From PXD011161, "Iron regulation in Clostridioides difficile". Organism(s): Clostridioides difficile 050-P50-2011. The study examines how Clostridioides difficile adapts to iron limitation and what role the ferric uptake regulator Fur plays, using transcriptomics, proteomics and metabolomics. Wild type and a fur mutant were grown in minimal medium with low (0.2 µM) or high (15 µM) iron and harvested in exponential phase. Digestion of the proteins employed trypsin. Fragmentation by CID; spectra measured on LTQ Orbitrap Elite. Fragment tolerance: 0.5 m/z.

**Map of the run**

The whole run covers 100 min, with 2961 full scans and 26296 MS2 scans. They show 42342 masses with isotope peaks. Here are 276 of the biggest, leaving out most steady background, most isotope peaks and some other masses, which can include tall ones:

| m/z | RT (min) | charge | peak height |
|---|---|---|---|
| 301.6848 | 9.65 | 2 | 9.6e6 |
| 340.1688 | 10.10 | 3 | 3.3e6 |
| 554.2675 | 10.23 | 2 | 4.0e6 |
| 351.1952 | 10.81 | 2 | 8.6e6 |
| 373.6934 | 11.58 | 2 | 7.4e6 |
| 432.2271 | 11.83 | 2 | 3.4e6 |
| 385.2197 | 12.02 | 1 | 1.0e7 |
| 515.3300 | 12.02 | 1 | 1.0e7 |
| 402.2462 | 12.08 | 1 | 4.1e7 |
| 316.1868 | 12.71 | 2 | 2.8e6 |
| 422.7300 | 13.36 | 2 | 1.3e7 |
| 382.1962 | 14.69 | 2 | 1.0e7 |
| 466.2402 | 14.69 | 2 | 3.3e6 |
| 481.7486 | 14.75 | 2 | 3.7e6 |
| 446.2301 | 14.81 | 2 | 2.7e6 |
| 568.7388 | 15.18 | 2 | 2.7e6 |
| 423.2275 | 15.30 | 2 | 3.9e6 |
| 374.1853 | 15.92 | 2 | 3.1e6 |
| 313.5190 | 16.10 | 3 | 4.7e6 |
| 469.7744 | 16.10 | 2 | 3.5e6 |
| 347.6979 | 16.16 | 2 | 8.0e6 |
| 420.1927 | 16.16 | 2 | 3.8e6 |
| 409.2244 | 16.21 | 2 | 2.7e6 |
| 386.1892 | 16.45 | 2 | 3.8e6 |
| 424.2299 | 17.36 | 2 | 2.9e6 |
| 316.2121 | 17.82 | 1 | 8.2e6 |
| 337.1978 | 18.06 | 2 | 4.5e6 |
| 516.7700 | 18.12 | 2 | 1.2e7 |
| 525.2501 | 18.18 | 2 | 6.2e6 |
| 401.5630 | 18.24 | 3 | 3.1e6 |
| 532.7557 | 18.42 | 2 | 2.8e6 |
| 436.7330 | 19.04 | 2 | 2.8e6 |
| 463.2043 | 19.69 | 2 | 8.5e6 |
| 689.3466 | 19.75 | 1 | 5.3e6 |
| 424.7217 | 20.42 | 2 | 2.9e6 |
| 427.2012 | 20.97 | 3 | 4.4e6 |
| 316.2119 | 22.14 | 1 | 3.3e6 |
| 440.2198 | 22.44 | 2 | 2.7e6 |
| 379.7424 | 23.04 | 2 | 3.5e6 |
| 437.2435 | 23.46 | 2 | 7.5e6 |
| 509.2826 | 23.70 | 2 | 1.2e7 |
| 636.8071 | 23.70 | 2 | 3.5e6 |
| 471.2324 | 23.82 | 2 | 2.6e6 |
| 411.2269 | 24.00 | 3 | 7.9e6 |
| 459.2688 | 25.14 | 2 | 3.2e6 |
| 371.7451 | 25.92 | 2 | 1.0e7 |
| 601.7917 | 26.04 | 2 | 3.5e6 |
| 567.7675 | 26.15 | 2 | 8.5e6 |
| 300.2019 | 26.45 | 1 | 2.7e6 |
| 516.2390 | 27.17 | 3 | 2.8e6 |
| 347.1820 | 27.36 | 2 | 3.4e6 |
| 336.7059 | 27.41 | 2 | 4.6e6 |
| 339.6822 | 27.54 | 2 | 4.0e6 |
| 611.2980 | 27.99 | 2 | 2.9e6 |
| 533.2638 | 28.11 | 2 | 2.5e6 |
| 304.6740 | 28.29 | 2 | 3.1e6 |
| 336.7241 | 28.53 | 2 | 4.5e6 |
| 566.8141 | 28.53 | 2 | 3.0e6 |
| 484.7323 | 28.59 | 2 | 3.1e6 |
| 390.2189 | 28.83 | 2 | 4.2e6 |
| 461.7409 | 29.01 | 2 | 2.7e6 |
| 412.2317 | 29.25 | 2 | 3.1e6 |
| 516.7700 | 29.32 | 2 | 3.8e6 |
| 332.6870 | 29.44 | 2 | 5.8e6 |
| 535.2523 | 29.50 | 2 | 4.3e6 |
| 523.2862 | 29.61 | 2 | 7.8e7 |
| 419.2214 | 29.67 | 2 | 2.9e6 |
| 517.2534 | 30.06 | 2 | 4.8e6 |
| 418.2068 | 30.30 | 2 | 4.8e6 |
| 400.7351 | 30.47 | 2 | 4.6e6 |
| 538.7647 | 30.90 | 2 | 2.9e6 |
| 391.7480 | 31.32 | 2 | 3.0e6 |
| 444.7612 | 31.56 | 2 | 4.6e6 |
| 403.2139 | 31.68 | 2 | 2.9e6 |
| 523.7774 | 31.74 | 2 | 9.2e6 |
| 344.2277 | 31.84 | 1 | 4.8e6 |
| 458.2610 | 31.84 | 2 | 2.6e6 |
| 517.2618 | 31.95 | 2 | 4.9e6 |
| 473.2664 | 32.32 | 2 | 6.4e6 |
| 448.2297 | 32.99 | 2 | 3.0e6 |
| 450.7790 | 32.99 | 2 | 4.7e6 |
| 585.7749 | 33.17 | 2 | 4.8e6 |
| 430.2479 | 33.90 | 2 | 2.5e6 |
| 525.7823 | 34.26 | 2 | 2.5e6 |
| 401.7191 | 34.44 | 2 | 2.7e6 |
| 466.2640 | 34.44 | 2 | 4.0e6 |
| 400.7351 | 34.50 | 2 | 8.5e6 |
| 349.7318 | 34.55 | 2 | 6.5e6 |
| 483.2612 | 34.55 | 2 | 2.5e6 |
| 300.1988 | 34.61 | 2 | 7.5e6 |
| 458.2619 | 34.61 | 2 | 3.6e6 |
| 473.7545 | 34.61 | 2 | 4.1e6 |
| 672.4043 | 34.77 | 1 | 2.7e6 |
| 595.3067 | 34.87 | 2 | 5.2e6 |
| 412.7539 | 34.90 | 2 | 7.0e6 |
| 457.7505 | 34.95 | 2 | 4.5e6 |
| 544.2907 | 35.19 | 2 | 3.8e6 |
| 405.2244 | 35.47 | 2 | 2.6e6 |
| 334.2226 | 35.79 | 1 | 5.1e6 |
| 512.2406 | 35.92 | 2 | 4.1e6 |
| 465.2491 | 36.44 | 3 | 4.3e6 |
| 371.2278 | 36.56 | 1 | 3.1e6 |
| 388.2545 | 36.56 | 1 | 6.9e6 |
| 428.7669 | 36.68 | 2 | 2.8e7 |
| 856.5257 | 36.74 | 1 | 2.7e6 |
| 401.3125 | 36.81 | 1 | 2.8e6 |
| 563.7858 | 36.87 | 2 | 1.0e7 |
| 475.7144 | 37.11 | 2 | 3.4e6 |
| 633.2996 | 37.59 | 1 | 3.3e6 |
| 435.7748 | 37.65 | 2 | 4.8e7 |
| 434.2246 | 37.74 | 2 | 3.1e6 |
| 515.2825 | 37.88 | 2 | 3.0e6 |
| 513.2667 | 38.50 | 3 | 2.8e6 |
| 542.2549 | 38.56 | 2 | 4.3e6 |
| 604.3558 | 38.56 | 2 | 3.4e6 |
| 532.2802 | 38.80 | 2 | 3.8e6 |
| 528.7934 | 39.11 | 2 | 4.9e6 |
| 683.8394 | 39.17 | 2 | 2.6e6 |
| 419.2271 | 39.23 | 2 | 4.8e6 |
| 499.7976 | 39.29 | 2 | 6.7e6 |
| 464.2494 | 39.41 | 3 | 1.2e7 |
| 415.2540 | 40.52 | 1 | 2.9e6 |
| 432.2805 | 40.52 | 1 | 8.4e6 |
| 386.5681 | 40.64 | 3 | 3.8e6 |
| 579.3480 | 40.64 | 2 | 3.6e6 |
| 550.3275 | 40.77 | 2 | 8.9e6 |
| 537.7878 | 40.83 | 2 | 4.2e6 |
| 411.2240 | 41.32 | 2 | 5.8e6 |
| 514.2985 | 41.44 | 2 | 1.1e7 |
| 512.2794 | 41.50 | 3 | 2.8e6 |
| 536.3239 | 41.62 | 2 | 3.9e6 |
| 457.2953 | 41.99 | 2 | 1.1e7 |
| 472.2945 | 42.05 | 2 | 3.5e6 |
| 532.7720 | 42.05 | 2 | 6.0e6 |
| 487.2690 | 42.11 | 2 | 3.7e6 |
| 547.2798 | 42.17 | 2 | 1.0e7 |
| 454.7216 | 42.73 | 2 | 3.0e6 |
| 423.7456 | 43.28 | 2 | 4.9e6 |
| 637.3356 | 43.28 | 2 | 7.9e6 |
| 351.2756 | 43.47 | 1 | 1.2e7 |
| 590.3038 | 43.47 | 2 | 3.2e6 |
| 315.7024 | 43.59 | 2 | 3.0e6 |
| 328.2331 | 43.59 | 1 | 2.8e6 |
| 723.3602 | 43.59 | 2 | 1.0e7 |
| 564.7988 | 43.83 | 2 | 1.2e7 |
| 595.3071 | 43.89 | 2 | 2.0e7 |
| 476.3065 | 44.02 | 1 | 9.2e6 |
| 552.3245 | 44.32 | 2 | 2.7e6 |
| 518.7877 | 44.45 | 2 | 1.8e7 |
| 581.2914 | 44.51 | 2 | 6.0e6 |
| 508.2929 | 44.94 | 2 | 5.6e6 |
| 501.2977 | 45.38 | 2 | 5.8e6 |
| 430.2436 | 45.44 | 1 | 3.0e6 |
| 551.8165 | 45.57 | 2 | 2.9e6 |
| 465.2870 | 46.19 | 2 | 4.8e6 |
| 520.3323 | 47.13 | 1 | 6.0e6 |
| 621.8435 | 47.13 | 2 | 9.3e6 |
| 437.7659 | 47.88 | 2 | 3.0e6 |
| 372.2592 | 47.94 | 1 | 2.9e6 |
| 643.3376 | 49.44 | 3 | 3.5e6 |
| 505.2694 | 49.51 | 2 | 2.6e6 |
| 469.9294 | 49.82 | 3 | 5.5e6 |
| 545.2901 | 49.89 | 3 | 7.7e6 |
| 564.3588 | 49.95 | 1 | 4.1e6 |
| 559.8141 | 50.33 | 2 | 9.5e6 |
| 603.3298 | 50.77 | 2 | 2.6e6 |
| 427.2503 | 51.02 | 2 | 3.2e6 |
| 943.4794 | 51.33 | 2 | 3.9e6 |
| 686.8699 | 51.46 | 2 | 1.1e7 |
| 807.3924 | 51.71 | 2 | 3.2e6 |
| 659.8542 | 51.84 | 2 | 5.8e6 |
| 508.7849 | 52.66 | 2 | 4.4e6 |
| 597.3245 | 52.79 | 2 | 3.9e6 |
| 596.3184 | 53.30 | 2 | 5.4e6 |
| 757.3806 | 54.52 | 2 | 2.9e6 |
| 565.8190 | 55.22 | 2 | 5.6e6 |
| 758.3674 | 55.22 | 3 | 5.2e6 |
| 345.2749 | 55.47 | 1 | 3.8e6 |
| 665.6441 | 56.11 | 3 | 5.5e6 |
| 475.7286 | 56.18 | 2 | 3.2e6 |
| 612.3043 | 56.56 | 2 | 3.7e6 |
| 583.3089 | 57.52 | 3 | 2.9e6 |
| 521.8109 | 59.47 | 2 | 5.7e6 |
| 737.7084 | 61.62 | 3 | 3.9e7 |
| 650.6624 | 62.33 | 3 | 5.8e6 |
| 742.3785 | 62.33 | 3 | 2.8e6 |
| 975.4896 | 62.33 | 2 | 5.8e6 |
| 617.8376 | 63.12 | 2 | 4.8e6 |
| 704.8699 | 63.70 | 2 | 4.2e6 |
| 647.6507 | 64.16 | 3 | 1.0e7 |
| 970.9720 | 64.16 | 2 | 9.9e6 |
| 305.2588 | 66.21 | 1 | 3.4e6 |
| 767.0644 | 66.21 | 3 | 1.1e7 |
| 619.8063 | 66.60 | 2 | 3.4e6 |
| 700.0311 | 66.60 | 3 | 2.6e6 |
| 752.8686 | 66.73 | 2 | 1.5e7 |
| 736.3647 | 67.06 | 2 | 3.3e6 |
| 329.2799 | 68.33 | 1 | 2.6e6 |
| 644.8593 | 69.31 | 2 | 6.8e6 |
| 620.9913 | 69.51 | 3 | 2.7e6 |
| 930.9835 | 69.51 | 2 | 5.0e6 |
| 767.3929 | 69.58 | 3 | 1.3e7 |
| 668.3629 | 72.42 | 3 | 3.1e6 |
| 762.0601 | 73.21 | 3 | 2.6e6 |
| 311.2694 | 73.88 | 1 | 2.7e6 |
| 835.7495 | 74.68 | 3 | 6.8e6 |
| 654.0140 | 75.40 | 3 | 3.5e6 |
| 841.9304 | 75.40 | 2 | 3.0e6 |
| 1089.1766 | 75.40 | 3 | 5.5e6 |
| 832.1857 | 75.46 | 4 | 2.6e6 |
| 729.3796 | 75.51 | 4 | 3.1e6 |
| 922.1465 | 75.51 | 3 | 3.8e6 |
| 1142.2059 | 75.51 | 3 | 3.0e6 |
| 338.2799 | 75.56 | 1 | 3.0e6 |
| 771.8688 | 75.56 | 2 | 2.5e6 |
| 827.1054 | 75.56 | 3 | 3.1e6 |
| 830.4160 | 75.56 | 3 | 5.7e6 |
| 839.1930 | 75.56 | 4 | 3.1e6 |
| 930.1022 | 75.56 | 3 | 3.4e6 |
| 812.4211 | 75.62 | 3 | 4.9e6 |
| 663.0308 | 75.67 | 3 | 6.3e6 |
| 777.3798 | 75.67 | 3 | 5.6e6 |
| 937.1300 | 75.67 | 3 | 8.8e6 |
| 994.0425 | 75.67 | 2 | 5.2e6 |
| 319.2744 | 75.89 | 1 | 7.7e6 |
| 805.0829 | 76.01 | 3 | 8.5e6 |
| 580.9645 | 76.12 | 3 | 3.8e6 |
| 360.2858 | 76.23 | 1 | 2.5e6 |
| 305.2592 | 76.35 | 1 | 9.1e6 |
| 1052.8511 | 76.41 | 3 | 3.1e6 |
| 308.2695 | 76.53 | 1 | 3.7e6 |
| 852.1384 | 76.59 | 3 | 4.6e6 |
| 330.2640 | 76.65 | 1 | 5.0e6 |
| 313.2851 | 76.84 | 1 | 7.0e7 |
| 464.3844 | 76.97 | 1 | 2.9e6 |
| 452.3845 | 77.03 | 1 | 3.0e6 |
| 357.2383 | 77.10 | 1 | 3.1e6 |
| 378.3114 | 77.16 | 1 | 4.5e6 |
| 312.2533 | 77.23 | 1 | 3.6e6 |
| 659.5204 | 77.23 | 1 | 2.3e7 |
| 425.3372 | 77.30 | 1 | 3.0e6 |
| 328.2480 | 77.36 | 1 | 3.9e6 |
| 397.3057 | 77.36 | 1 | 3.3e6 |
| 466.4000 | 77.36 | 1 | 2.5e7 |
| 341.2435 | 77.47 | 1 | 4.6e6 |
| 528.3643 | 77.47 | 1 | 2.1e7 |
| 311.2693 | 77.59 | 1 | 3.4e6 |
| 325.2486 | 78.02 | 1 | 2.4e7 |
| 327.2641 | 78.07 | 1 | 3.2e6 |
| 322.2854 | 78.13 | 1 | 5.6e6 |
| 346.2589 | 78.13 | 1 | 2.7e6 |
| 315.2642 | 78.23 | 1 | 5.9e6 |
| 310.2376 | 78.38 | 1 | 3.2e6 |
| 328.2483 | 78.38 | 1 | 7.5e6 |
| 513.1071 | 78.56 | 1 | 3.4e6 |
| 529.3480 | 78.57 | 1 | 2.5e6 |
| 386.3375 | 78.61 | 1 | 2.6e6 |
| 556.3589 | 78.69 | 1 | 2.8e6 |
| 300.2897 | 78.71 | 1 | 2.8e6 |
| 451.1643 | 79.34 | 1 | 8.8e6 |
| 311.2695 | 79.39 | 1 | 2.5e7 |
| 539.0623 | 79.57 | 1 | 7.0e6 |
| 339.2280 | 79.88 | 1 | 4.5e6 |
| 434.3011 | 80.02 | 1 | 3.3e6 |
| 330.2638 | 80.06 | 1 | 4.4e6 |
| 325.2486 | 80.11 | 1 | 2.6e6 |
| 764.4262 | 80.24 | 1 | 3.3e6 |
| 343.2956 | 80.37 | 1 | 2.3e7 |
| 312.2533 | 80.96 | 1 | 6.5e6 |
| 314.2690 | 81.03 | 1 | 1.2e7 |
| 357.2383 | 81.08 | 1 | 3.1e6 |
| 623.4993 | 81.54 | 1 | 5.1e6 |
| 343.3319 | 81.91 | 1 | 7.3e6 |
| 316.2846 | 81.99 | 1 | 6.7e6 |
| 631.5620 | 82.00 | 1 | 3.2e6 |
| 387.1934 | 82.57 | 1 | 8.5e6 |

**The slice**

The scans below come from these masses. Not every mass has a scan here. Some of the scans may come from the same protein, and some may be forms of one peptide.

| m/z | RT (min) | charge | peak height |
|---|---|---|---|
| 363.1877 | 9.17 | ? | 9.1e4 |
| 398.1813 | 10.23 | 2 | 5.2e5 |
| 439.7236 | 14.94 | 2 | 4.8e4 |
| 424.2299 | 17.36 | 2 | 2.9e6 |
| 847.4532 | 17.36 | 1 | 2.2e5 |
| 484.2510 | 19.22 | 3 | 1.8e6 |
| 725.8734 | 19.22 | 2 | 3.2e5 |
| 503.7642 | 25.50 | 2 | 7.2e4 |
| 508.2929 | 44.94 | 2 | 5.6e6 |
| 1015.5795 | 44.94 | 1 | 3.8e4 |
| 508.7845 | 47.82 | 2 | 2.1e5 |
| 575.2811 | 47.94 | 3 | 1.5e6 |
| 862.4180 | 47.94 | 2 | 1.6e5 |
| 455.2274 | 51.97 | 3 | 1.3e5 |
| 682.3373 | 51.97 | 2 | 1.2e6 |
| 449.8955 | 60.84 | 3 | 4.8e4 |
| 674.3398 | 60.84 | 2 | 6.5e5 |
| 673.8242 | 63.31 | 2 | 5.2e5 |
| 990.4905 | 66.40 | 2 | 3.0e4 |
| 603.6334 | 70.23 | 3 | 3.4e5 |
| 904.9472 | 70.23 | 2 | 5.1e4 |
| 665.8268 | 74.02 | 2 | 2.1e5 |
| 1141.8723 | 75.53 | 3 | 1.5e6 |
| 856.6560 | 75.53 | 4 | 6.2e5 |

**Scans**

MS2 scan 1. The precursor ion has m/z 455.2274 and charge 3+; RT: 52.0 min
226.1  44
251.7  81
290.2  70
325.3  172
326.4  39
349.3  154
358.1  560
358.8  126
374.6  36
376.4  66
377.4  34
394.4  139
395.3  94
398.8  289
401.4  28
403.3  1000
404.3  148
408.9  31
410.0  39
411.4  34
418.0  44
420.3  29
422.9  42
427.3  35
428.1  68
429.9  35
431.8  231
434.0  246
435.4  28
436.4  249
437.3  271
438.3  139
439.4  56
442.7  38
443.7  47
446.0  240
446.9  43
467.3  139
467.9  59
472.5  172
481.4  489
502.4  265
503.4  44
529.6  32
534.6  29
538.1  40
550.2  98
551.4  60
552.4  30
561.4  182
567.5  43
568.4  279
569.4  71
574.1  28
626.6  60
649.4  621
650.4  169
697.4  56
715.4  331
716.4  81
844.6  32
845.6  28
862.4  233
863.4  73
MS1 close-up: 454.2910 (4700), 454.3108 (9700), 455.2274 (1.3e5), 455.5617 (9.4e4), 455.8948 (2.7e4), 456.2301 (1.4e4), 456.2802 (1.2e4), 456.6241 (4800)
Ranked matches:
1. QNPEVM[Oxidation]FVIDR	0.99
Interpreted peaks:
b2-NH3	226.1
y4²⁺	251.7
y2	290.2
y5²⁺	325.3
b6-H2O²⁺	349.3
b6²⁺	358.1
y6²⁺	398.8
y3	403.3
y3 iso1	404.3
b7²⁺	431.8
b8²⁺	481.4
y4	502.4
y4 iso1	503.4
y9²⁺	561.4
b5	568.4
b5 iso1	569.4
y5	649.4
y5 iso1	650.4
b6-H2O	697.4
b6	715.4
b6 iso1	716.4
b7	862.4
b7 iso1	863.4

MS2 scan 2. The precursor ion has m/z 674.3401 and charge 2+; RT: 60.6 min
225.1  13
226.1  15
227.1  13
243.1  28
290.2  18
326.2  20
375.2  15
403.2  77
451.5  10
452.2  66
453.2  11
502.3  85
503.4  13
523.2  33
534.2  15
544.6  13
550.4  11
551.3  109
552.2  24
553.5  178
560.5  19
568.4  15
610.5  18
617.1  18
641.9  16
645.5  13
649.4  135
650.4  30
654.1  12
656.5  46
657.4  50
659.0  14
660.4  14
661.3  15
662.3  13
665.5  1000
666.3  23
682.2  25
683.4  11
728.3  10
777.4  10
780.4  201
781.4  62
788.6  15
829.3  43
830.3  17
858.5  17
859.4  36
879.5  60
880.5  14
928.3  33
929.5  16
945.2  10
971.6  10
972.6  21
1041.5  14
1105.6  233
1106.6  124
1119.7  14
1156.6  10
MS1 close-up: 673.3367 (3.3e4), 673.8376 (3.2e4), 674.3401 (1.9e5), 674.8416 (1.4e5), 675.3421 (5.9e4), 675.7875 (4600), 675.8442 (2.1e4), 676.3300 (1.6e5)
Against scan 1, the neutral mass is about 15.99 Da lighter. Shared peaks include that scan's y3, y4 and y5. Moved by the same mass, divided by the ion's charge: scan 1's y9²⁺ to 553.5.
Ranked matches:
1. QNPEVMFVIDR	0.99
Interpreted peaks:
b2	243.1
y3	403.2
b4-NH3	452.2
b4-NH3 iso1	453.2
y4	502.3
y4 iso1	503.4
b5-NH3	551.3
b5-NH3 iso1	552.2
y9²⁺	553.5
y5	649.4
y5 iso1	650.4
parent-H2O²⁺	665.5
b6-NH3	682.2
b6-NH3 iso1	683.4
y6	780.4
y6 iso1	781.4
b7-NH3	829.3
b7-NH3 iso1	830.3
y7	879.5
y7 iso1	880.5
b8-NH3	928.3
b8-NH3 iso1	929.5
y9	1105.6
y9 iso1	1106.6

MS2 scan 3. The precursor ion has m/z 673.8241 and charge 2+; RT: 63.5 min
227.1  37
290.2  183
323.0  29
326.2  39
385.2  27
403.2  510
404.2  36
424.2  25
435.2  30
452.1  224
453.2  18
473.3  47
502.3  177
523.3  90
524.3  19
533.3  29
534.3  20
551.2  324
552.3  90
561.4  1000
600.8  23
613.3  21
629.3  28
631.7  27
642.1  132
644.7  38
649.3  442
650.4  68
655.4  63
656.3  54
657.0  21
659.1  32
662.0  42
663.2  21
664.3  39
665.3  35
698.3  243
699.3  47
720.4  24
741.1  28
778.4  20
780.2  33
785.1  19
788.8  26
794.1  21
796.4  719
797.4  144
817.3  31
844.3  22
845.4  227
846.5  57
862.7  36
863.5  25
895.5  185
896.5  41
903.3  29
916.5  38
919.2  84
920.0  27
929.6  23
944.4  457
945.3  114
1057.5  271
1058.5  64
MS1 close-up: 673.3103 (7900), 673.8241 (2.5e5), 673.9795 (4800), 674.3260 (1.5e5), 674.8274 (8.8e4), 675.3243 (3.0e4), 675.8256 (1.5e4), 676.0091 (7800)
Compared with scan 1, this peptide measures about 17.03 Da lighter. The peaks in common include scan 1's y2, y3, y4, y5 and y9²⁺. Shifted by that mass: that scan's b5 to 551.2, b6 to 698.3, b7 to 845.4.
Ranked matches:
1. [Gln->pyro-Glu]-QNPEVM[Oxidation]FVIDR	0.99
Interpreted peaks:
y2	290.2
b3	323.0
y3-H2O	385.2
y3	403.2
y3 iso1	404.2
a4	424.2
b4-NH3	435.2
b4	452.1
b4 iso1	453.2
y4	502.3
a5	523.3
b5-H2O	533.3
b5	551.2
b5 iso1	552.3
y9²⁺	561.4
y5	649.3
y5 iso1	650.4
b6	698.3
b6 iso1	699.3
y6-H2O	778.4
y6	796.4
y6 iso1	797.4
a7	817.3
b7	845.4
b7 iso1	846.5
y7	895.5
y7 iso1	896.5
b8	944.4
b8 iso1	945.3
b9	1057.5
b9 iso1	1058.5

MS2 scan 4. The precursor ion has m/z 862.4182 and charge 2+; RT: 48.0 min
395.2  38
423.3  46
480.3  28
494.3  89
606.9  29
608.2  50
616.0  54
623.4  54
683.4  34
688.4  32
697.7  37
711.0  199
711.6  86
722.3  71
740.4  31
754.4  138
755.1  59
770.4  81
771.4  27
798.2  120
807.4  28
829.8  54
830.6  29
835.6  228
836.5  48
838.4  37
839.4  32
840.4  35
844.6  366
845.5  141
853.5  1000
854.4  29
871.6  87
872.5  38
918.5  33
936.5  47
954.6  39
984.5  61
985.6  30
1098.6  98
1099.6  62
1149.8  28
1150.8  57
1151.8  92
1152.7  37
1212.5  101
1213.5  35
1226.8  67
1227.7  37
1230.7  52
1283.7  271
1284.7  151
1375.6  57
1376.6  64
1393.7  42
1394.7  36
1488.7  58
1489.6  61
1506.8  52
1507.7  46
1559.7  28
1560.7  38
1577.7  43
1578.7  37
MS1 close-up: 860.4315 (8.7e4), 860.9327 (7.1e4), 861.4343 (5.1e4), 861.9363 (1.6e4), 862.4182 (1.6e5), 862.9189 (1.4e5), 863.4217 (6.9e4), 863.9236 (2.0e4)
Ranked matches:
1. ESSHGQNITFEYIAK	0.99
Interpreted peaks:
b4-H2O	423.3
b5-H2O	480.3
y4	494.3
b6-H2O	608.2
y5	623.4
y12²⁺	711.0
b7-H2O	722.3
b7	740.4
y13²⁺	754.4
y6	770.4
y6 iso1	771.4
y14²⁺	798.2
parent-H2O²⁺	853.5
y7	871.6
y7 iso1	872.5
b9-H2O	936.5
b9	954.6
y8	984.5
y8 iso1	985.6
y9	1098.6
y9 iso1	1099.6
b11-H2O	1212.5
y10	1226.8
y10 iso1	1227.7
b11	1230.7
y11	1283.7
y11 iso1	1284.7
b12-H2O	1375.6
b12-NH3	1376.6
b12	1393.7
b12 iso1	1394.7
b13-H2O	1488.7
b13-NH3	1489.6
b13	1506.8
b14-H2O	1559.7
b14-NH3	1560.7

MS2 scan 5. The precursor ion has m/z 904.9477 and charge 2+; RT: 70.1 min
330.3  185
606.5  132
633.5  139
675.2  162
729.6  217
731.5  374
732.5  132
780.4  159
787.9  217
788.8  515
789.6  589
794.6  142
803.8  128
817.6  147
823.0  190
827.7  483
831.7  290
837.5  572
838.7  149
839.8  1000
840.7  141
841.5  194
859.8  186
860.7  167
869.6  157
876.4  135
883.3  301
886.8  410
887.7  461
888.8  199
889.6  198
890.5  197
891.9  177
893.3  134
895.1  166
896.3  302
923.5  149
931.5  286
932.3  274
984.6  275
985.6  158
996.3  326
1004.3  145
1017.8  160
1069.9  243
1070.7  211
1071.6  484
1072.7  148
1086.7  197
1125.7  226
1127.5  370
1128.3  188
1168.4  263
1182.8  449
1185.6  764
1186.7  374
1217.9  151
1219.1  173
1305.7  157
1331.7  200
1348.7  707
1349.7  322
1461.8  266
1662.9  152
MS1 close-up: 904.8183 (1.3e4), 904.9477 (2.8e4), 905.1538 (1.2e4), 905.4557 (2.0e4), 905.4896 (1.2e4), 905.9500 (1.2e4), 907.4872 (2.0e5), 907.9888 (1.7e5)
Ranked matches:
1. FSILYNSFGFENKDK	0.99
Interpreted peaks:
b3-H2O	330.3
b5-H2O	606.5
y5	633.5
y12²⁺	731.5
y6	780.4
y14²⁺	831.7
y7	837.5
parent-H2O²⁺	896.3
y8	984.6
y8 iso1	985.6
y9	1071.6
y9 iso1	1072.7
y10	1185.6
y10 iso1	1186.7
b11	1305.7
y11-NH3	1331.7
y11	1348.7
y11 iso1	1349.7
y12	1461.8
b14	1662.9

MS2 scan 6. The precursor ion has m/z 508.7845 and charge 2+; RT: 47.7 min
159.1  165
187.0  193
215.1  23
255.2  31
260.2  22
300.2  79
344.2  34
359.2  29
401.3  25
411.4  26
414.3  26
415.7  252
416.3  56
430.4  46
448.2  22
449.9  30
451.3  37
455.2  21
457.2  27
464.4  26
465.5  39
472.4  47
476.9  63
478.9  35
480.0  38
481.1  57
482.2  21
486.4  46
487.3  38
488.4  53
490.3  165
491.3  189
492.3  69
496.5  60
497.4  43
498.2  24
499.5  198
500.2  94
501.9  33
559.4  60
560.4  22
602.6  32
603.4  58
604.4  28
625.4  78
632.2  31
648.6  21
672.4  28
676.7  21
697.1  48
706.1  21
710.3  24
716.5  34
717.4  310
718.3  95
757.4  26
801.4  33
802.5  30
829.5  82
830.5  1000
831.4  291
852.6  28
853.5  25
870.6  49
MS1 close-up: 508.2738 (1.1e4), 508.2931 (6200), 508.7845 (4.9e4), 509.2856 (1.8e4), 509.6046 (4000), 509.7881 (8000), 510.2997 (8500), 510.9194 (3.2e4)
Ranked matches:
1. SVLNN[Deamidated]DIIK	0.98
Interpreted peaks:
a2	159.1
b2	187.0
y2	260.2
b3	300.2
b4	414.3
y7²⁺	415.7
parent-H2O²⁺	499.5
y5	603.4
y5 iso1	604.4
y6	717.4
y6 iso1	718.3
b7	757.4
y7	830.5
y7 iso1	831.4
b8	870.6

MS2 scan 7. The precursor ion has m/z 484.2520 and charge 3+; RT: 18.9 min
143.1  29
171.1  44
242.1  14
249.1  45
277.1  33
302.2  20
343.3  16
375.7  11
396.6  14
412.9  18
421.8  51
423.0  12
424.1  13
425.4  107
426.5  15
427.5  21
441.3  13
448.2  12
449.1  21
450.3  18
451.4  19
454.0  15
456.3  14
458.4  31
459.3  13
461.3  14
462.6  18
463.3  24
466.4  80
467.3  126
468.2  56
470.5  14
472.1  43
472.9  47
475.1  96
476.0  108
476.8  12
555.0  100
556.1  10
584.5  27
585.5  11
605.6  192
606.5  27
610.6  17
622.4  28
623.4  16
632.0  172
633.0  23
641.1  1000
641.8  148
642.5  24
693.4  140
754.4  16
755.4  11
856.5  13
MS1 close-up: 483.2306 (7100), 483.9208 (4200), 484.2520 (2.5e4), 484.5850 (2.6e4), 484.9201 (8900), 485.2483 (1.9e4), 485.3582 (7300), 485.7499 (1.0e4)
Ranked matches:
1. GIATGSDVKESSTAK	0.90
Interpreted peaks:
a2	143.1
b2	171.1
y8²⁺	425.4
y5-H2O	475.1
y11²⁺	555.0
y12²⁺	605.6
y6	622.4
y13-H2O²⁺	632.0
y13²⁺	641.1

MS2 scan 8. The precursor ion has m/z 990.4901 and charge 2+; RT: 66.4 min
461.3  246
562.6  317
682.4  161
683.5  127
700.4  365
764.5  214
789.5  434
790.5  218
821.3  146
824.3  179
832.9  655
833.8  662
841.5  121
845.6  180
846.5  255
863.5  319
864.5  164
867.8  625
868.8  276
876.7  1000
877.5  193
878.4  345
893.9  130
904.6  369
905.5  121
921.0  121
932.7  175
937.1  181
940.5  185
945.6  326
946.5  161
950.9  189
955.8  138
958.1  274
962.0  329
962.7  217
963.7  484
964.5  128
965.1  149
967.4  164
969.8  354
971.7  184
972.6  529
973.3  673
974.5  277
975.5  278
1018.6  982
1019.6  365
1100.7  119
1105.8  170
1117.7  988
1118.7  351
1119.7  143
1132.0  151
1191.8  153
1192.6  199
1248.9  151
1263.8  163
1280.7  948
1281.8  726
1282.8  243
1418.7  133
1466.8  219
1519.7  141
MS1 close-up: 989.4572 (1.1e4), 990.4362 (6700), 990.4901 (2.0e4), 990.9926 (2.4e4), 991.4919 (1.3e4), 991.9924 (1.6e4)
Ranked matches:
1. LDSPTWYVNDGGLTSLNK	0.99
Interpreted peaks:
y4	461.3
y5	562.6
b6-H2O	682.4
b6	700.4
y8	789.5
y8 iso1	790.5
y15²⁺	832.9
b7	863.5
b7 iso1	864.5
y16²⁺	876.7
y9	904.6
y9 iso1	905.5
y10	1018.6
y10 iso1	1019.6
y11	1117.7
y11 iso1	1118.7
y12	1280.7
y12 iso1	1281.8
b13	1418.7
y13	1466.8
b14	1519.7

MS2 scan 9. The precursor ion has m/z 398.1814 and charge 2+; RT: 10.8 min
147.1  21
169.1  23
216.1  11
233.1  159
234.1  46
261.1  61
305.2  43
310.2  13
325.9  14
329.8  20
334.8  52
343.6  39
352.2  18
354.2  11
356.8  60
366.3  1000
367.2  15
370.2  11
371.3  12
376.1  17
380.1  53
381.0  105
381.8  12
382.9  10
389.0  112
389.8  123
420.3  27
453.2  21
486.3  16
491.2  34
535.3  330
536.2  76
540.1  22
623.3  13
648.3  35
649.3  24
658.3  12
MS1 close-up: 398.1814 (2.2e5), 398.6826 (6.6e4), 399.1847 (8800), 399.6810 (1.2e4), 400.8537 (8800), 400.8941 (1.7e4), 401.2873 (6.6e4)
Ranked matches:
1. M[Oxidation]IDDASK	0.99
Interpreted peaks:
y1	147.1
a2	233.1
y2	234.1
b2	261.1
y3	305.2
parent-H2O²⁺	389.0
y4	420.3
b4	491.2
y5	535.3
y5 iso1	536.2
y6	648.3

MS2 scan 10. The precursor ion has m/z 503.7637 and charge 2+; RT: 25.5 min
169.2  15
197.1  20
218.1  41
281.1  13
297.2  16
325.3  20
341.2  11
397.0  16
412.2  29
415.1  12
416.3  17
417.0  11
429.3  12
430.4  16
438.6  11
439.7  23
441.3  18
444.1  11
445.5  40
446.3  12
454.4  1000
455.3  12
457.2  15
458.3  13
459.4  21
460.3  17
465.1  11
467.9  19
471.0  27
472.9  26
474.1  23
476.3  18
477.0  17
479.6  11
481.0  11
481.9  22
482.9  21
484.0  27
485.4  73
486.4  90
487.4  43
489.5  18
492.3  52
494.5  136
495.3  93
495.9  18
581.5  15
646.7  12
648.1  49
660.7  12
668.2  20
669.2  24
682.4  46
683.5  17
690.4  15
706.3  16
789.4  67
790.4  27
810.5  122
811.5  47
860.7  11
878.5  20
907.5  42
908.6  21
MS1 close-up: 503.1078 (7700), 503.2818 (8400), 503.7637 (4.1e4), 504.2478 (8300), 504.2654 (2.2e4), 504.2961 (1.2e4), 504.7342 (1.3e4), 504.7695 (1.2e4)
Ranked matches:
1. VPGATYAEAK	0.99
Interpreted peaks:
b2	197.1
y2	218.1
b4	325.3
y9²⁺	454.4
parent-H2O²⁺	494.5
y6	682.4
y6 iso1	683.5
b8	789.4
b8 iso1	790.4
y8	810.5
y8 iso1	811.5
y9	907.5
y9 iso1	908.6

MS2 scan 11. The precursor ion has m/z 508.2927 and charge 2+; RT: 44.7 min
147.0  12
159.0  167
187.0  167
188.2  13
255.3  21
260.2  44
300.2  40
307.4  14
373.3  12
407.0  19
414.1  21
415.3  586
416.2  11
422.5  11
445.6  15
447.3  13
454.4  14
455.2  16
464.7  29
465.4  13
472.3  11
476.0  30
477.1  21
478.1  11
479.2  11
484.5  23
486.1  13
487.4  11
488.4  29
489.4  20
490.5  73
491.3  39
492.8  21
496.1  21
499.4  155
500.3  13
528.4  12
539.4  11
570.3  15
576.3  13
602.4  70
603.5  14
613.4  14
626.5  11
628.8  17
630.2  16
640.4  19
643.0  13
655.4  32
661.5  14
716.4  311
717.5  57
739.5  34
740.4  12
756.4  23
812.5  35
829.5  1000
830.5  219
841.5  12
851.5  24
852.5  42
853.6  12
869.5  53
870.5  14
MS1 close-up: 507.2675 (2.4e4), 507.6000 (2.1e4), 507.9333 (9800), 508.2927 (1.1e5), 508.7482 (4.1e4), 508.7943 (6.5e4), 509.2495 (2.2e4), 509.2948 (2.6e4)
Against scan 6, the neutral mass is about 0.98 Da lighter. The peaks in common include that scan's b2, b3, y2 and y7²⁺.
Ranked matches:
1. SVLNNDIIK	0.99
Interpreted peaks:
a2	159.0
b2	187.0
y2	260.2
b3	300.2
y7²⁺	415.3
y8²⁺	464.7
y4	488.4
parent-H2O²⁺	499.4
y5	602.4
y5 iso1	603.5
y6	716.4
y6 iso1	717.5
b7-NH3	739.5
b7-NH3 iso1	740.4
b7	756.4
y7-NH3	812.5
y7	829.5
y7 iso1	830.5
b8-H2O	851.5
b8-NH3	852.5
b8-NH3 iso1	853.6
b8	869.5
b8 iso1	870.5

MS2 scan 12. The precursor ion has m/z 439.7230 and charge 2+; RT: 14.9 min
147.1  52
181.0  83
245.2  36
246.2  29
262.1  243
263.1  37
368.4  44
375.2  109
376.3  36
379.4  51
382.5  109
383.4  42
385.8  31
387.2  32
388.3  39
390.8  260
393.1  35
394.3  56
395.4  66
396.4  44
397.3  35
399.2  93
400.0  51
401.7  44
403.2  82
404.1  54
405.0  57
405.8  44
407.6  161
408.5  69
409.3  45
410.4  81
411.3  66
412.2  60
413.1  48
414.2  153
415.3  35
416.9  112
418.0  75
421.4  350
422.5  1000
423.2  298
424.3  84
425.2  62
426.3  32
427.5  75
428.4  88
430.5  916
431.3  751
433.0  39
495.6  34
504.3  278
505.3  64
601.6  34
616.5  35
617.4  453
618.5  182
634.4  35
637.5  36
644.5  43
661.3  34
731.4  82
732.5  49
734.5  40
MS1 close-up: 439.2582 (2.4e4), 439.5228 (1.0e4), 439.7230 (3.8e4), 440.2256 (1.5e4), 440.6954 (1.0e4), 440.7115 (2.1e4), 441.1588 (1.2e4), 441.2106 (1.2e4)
Ranked matches:
1. NM[Oxidation]ITNAAK	0.98
Interpreted peaks:
y1	147.1
b2	262.1
b3	375.2
b3 iso1	376.3
y4	403.2
parent-H2O²⁺	430.5
y5	504.3
y5 iso1	505.3
y6	617.4
y6 iso1	618.5
b6	661.3

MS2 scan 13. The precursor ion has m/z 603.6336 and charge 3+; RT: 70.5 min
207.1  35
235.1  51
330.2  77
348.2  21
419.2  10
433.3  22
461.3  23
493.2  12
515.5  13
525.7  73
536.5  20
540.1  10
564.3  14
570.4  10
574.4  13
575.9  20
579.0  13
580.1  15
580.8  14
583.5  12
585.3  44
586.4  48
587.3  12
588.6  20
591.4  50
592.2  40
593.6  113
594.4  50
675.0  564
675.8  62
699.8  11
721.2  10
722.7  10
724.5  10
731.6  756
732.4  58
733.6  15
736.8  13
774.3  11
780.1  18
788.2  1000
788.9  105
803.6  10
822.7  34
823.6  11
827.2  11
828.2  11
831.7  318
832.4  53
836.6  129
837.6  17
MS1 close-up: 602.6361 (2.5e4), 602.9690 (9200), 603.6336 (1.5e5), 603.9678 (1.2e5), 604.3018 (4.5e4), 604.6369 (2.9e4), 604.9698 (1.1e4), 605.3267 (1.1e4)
Ranked matches:
1. FSILYNSFGFENKDK	0.99
Interpreted peaks:
a2	207.1
b2	235.1
b3-H2O	330.2
b3	348.2
a4	433.3
b4	461.3
y13³⁺	525.7
y9²⁺	536.5
y10²⁺	593.6
y11²⁺	675.0
y12²⁺	731.6
y13²⁺	788.2
y14²⁺	831.7

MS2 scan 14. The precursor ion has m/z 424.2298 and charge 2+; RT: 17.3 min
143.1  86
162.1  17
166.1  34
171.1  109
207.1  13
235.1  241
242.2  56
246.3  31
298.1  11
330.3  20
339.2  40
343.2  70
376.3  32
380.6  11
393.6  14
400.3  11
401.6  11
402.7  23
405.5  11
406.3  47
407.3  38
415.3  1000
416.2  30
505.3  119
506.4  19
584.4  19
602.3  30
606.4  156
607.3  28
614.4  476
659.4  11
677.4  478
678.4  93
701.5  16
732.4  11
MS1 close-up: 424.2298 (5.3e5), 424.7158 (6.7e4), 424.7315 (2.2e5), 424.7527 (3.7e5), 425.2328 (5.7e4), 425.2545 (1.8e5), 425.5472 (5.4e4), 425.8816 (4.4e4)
Ranked matches:
1. GIATGSDVK	0.99
Interpreted peaks:
a2	143.1
b2	171.1
b3	242.2
y2	246.3
y7²⁺	339.2
b5	400.3
parent-H2O²⁺	415.3
y5	505.3
y5 iso1	506.4
b7	602.3
y6	606.4
y6 iso1	607.3
y7	677.4
y7 iso1	678.4

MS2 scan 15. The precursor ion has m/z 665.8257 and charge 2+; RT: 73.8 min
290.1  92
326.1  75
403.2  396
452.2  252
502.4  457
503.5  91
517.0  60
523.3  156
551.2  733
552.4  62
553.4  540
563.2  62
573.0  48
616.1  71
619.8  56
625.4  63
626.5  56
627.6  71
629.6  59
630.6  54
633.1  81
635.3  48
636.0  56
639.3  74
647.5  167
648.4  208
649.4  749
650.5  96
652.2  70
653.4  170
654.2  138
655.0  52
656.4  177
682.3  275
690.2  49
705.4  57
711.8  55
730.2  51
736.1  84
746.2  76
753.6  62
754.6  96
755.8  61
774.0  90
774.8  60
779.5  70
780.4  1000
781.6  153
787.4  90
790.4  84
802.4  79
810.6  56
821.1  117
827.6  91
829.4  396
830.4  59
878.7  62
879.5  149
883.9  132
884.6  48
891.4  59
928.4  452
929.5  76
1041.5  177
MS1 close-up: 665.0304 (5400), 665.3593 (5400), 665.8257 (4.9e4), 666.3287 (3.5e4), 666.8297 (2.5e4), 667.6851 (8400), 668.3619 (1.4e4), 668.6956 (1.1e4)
Against scan 3, the neutral mass is about 16.00 Da lighter. The peaks in common include scan 3's b4, b5, y2, y3, y4 and y5. Shifted by that mass: scan 3's b6 to 682.3, b7 to 829.4, b8 to 928.4, b9 to 1041.5, y6 to 780.4.
Ranked matches:
1. [Gln->pyro-Glu]-QNPEVMFVIDR	0.99
Interpreted peaks:
y2	290.1
y3	403.2
b4	452.2
y4	502.4
y4 iso1	503.5
a5	523.3
b5	551.2
b5 iso1	552.4
y9²⁺	553.4
y5	649.4
y5 iso1	650.5
b6	682.3
y6	780.4
y6 iso1	781.6
b7	829.4
b7 iso1	830.4
y7	879.5
b8	928.4
b8 iso1	929.5
b9	1041.5

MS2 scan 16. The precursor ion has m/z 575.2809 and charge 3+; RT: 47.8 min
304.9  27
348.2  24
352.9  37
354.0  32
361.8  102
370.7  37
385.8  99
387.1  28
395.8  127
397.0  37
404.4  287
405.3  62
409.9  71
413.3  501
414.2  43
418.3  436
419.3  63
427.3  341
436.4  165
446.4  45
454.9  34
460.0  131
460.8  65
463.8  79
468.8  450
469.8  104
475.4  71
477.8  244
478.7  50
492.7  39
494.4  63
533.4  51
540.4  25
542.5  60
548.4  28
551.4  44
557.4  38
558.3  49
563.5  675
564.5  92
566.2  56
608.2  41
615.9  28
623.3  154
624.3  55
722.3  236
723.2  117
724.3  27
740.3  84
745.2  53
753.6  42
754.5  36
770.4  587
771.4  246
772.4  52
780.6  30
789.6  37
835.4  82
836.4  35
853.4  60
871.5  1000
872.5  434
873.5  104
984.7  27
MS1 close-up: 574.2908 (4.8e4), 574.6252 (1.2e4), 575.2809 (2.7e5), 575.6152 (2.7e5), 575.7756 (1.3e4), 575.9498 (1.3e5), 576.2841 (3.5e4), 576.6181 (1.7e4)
Same neutral mass as scan 4, in a different charge state and at about the same time. Shared peaks include scan 4's b7, y4, y5, y6, y7 and y8.
Ranked matches:
1. ESSHGQNITFEYIAK	0.99
Interpreted peaks:
b7-H2O²⁺	361.8
b7²⁺	370.7
y6²⁺	385.8
b8-H2O²⁺	418.3
b8²⁺	427.3
y7²⁺	436.4
b9-H2O²⁺	468.8
b9²⁺	477.8
y4	494.4
b10²⁺	551.4
b6-H2O	608.2
b11²⁺	615.9
y5	623.3
y5 iso1	624.3
b7-H2O	722.3
b7-H2O iso1	723.2
b7	740.3
y6	770.4
y6 iso1	771.4
b8-H2O	835.4
b8-H2O iso1	836.4
b8	853.4
y7	871.5
y7 iso1	872.5
y8	984.7

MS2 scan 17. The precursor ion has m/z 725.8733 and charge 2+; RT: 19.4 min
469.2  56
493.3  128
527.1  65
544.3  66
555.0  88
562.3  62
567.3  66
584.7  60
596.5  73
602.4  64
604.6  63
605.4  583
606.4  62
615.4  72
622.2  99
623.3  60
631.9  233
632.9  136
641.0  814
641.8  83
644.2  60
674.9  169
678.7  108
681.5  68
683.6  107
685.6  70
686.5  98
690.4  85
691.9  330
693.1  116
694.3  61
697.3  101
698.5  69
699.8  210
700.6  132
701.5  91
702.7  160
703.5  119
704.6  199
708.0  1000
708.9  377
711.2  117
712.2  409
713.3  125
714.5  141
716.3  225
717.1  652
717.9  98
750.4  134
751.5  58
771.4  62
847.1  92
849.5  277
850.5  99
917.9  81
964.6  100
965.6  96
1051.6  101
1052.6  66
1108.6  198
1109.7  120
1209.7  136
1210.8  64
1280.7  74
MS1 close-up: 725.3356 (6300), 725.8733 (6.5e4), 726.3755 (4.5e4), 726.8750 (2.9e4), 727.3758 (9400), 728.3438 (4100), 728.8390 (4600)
Same neutral mass as scan 7, at another charge and at about the same time. Recurring here: scan 7's y11²⁺, y12²⁺ and y13²⁺.
Ranked matches:
1. GIATGSDVKESSTAK	0.99
Interpreted peaks:
b6-H2O	469.2
y5	493.3
y11²⁺	555.0
y12-H2O²⁺	596.5
b7	602.4
y12²⁺	605.4
y13²⁺	641.0
parent-H2O²⁺	717.1
y7	750.4
y7 iso1	751.5
y8	849.5
y8 iso1	850.5
y9	964.6
y10	1051.6
y10 iso1	1052.6
y11	1108.6
y11 iso1	1109.7
y12	1209.7
y12 iso1	1210.8
y13	1280.7

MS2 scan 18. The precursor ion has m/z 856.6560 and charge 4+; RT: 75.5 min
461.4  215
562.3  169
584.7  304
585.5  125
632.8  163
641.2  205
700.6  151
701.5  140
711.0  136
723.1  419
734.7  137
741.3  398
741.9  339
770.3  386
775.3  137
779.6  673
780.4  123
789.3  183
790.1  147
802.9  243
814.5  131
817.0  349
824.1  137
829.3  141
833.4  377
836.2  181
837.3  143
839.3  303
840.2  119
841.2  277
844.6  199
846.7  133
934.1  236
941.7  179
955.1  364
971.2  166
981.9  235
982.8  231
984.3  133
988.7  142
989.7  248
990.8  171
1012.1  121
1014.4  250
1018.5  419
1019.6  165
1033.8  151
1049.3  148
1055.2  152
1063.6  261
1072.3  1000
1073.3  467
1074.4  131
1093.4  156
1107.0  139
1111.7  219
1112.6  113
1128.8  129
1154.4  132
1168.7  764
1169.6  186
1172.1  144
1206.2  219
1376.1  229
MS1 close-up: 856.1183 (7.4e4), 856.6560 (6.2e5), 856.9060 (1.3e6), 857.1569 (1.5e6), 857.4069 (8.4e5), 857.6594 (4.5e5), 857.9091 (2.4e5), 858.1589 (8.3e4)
Compared with scan 8, this peptide measures about 1443.63 Da heavier. Recurring here: scan 8's y4, y5 and y10.
Ranked matches:
1. SM[Oxidation]DAYKNDNIIYLDSPTWYVNDGGLTSLNK	0.98
Interpreted peaks:
y4	461.4
y5	562.3
b12²⁺	723.1
b13²⁺	779.6
y17²⁺	934.1
b8 or y25-H2O³⁺	941.7
y10	1018.5
y10 iso1	1019.6
y19²⁺	1072.3
y20²⁺	1128.8
b19²⁺	1154.4
b10	1168.7
b10 iso1	1169.6

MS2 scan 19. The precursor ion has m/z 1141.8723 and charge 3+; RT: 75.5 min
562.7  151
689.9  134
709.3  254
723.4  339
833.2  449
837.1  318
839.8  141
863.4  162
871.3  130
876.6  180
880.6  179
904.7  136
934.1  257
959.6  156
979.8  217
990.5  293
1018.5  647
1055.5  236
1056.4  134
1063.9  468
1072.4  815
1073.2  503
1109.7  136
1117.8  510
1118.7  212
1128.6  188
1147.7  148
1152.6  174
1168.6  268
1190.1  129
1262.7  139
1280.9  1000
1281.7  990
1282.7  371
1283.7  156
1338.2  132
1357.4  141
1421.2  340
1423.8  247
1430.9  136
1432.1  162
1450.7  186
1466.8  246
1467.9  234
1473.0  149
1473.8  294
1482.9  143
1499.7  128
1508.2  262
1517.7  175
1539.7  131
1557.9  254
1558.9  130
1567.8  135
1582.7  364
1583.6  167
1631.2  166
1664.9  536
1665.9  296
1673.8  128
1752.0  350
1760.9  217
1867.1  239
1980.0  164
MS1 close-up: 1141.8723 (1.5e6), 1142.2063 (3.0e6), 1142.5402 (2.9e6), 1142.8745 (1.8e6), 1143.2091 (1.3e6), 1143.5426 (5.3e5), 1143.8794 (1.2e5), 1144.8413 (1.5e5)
The same neutral mass as scan 18, in a different charge state and at about the same time. Shared peaks include scan 18's b10, y10, y17²⁺ and y20²⁺.
Ranked matches:
1. SM[Oxidation]DAYKNDNIIYLDSPTWYVNDGGLTSLNK	0.99
Interpreted peaks:
y15²⁺	833.2
b14²⁺	837.1
y16²⁺	876.6
b15²⁺	880.6
y9	904.7
y17²⁺	934.1
b17²⁺	979.8
y18²⁺	990.5
y10	1018.5
b9	1055.5
b9 iso1	1056.4
y19²⁺ or b18²⁺	1072.4
y11	1117.8
y11 iso1	1118.7
y20²⁺	1128.6
b10	1168.6
y12-H2O	1262.7
y12	1280.9
b11	1281.7
b11 iso1	1282.7
y25²⁺	1421.2
b25²⁺	1432.1
y13	1466.8
y13 iso1	1467.9
b13	1557.9
b13 iso1	1558.9
y14	1567.8
y15	1664.9
y15 iso1	1665.9
y16	1752.0
y17	1867.1
y18	1980.0

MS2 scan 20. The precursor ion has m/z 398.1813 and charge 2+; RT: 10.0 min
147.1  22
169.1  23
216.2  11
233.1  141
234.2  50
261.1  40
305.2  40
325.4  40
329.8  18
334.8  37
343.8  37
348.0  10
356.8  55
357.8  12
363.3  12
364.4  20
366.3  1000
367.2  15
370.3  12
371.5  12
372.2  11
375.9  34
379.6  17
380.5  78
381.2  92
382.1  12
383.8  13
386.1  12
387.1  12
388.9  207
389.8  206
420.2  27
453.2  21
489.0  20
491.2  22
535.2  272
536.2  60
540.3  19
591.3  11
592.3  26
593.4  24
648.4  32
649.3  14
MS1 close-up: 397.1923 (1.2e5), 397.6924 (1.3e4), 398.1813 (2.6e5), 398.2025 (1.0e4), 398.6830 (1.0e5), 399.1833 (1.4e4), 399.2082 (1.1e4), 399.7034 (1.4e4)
The same precursor as scan 9. The peaks in common include scan 9's b2, b4, y1, y3, y4, y5 and y6.
Ranked matches:
1. M[Oxidation]IDDASK	0.99
Interpreted peaks:
y1	147.1
a2	233.1
b2	261.1
y3	305.2
parent-H2O²⁺	388.9
y4	420.2
b4	491.2
y5	535.2
y5 iso1	536.2
y6	648.4

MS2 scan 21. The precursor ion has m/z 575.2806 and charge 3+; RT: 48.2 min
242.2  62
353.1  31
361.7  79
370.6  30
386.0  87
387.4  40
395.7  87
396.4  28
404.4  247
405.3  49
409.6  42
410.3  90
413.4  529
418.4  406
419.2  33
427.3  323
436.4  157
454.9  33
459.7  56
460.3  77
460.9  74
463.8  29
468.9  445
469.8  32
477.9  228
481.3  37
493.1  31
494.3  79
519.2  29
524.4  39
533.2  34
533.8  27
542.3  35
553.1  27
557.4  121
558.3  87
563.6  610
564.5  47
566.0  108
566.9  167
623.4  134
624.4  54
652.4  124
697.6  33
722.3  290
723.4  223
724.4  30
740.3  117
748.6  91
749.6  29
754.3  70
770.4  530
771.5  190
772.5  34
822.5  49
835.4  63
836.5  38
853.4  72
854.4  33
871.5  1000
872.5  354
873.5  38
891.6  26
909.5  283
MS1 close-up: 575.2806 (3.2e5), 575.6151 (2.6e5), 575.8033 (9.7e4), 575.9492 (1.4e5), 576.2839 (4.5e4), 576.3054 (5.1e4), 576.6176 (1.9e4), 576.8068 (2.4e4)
Same precursor as scan 16 and at about the same time. The peaks in common include scan 16's b8²⁺, b9²⁺, y4, y5, y6, y6²⁺, y7 and y7²⁺.
Ranked matches:
1. ESSHGQNITFEYIAK	0.99
Interpreted peaks:
y6²⁺	386.0
b8-H2O²⁺	418.4
b8²⁺	427.3
y7²⁺	436.4
b9-H2O²⁺	468.9
b9²⁺	477.9
y4	494.3
y5	623.4
y5 iso1	624.4
b7-H2O	722.3
b7	740.3
y6	770.4
y6 iso1	771.5
b8	853.4
b8 iso1	854.4
y7	871.5
y7 iso1	872.5

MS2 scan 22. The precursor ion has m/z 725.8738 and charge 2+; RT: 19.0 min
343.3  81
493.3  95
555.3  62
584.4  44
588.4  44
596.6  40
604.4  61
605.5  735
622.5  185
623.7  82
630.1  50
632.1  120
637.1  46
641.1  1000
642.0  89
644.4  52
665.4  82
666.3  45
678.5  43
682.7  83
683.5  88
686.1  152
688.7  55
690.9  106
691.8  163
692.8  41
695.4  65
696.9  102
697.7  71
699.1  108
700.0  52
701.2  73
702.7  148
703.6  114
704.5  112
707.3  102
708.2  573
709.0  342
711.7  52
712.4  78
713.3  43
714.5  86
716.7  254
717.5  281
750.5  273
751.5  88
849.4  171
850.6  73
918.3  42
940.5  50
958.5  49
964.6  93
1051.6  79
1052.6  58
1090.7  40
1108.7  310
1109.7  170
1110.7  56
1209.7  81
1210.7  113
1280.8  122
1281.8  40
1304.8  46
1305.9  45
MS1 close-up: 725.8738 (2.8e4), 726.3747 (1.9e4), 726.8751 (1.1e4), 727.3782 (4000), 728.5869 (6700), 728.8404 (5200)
Same precursor as scan 17 and at about the same time. Recurring here: that scan's y7, y9, y10, y11, y12, y12²⁺, y13 and y13²⁺.
Ranked matches:
1. GIATGSDVKESSTAK	0.99
Interpreted peaks:
b4	343.3
y5	493.3
b7-H2O	584.4
y6-H2O	604.4
y12²⁺	605.5
y6	622.5
y6 iso1	623.7
y13-H2O²⁺	632.1
y13²⁺	641.1
b8-H2O	683.5
y7	750.5
y7 iso1	751.5
b10-H2O	940.5
b10	958.5
y9	964.6
y10	1051.6
y10 iso1	1052.6
y11-H2O	1090.7
y11	1108.7
y11 iso1	1109.7
y12	1209.7
y13	1280.8
y13 iso1	1281.8
b14	1304.8
b14 iso1	1305.9

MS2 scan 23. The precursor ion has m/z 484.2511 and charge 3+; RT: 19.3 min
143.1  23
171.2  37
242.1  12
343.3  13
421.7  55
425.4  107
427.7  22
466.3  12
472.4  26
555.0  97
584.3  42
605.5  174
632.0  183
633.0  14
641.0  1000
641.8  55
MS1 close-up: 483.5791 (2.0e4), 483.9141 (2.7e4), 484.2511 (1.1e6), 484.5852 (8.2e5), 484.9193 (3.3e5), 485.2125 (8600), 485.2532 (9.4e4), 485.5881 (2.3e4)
The same neutral mass as scan 17, at another charge and at about the same time. The peaks in common include scan 17's y11²⁺, y12²⁺ and y13²⁺.
Ranked matches:
1. GIATGSDVKESSTAK	0.90
Interpreted peaks:
a2	143.1
b2	171.2
b3	242.1
b4	343.3
y8²⁺	425.4
y13³⁺	427.7
y11²⁺	555.0
b7-H2O	584.3
y12²⁺	605.5
y13-H2O²⁺	632.0
y13²⁺	641.0

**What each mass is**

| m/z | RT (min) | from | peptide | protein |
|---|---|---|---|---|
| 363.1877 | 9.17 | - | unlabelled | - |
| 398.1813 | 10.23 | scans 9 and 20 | M[Oxidation]IDDASK | ABC-type transport system, iron-family extracellular substrate-binding protein (Q186K4) |
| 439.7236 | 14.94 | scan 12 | NM[Oxidation]ITNAAK | Ubiquitin-associated domain-containing protein (A0A170UVQ9) |
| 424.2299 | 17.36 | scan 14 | GIATGSDVK | ABC-type transport system, iron-family extracellular substrate-binding protein (Q186K4) |
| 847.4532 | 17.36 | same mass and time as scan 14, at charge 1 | GIATGSDVK | ABC-type transport system, iron-family extracellular substrate-binding protein (Q186K4) |
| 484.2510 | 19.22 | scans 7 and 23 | GIATGSDVKESSTAK | ABC-type transport system, iron-family extracellular substrate-binding protein (Q186K4) |
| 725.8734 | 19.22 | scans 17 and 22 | GIATGSDVKESSTAK | ABC-type transport system, iron-family extracellular substrate-binding protein (Q186K4) |
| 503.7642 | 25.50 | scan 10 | VPGATYAEAK | Ubiquitin-associated domain-containing protein (A0A170UVQ9) |
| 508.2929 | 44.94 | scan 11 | SVLNNDIIK | ABC-type transport system, iron-family extracellular substrate-binding protein (Q186K4) |
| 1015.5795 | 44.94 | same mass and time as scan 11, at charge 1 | SVLNNDIIK | ABC-type transport system, iron-family extracellular substrate-binding protein (Q186K4) |
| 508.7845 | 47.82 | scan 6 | SVLNN[Deamidated]DIIK | ABC-type transport system, iron-family extracellular substrate-binding protein (Q186K4) |
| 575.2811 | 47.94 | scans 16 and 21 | ESSHGQNITFEYIAK | ABC-type transport system, iron-family extracellular substrate-binding protein (Q186K4) |
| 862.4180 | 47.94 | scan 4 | ESSHGQNITFEYIAK | ABC-type transport system, iron-family extracellular substrate-binding protein (Q186K4) |
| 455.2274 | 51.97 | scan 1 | QNPEVM[Oxidation]FVIDR | ABC-type transport system, iron-family extracellular substrate-binding protein (Q186K4) |
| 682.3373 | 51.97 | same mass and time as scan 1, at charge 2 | QNPEVM[Oxidation]FVIDR | ABC-type transport system, iron-family extracellular substrate-binding protein (Q186K4) |
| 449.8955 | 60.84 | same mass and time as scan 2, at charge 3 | QNPEVMFVIDR | ABC-type transport system, iron-family extracellular substrate-binding protein (Q186K4) |
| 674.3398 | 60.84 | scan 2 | QNPEVMFVIDR | ABC-type transport system, iron-family extracellular substrate-binding protein (Q186K4) |
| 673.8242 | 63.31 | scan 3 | [Gln->pyro-Glu]-QNPEVM[Oxidation]FVIDR | ABC-type transport system, iron-family extracellular substrate-binding protein (Q186K4) |
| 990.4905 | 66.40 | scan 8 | LDSPTWYVNDGGLTSLNK | ABC-type transport system, iron-family extracellular substrate-binding protein (Q186K4) |
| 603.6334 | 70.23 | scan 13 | FSILYNSFGFENKDK | ABC-type transport system, iron-family extracellular substrate-binding protein (Q186K4) |
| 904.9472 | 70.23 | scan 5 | FSILYNSFGFENKDK | ABC-type transport system, iron-family extracellular substrate-binding protein (Q186K4) |
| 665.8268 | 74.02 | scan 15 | [Gln->pyro-Glu]-QNPEVMFVIDR | ABC-type transport system, iron-family extracellular substrate-binding protein (Q186K4) |
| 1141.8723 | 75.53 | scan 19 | SM[Oxidation]DAYKNDNIIYLDSPTWYVNDGGLTSLNK | ABC-type transport system, iron-family extracellular substrate-binding protein (Q186K4) |
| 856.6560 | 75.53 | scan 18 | SM[Oxidation]DAYKNDNIIYLDSPTWYVNDGGLTSLNK | ABC-type transport system, iron-family extracellular substrate-binding protein (Q186K4) |

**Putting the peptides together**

- Scans 1, 2, 3, 4, 5, 6, 7, 8, 9, 11, 13, 14, 15, 16, 17, 18, 19, 20, 21, 22 and 23: 9 peptides of ABC-type transport system, iron-family extracellular substrate-binding protein (CD630_16500, Q186K4). These scans cover residues 214-228 and 232-318 of its 321 residues.
- Scans 10 and 12: 2 peptides of Ubiquitin-associated domain-containing protein (SAMEA1402399_00304, A0A170UVQ9). These scans cover residues 18-27 and 157-164 of its 200 residues.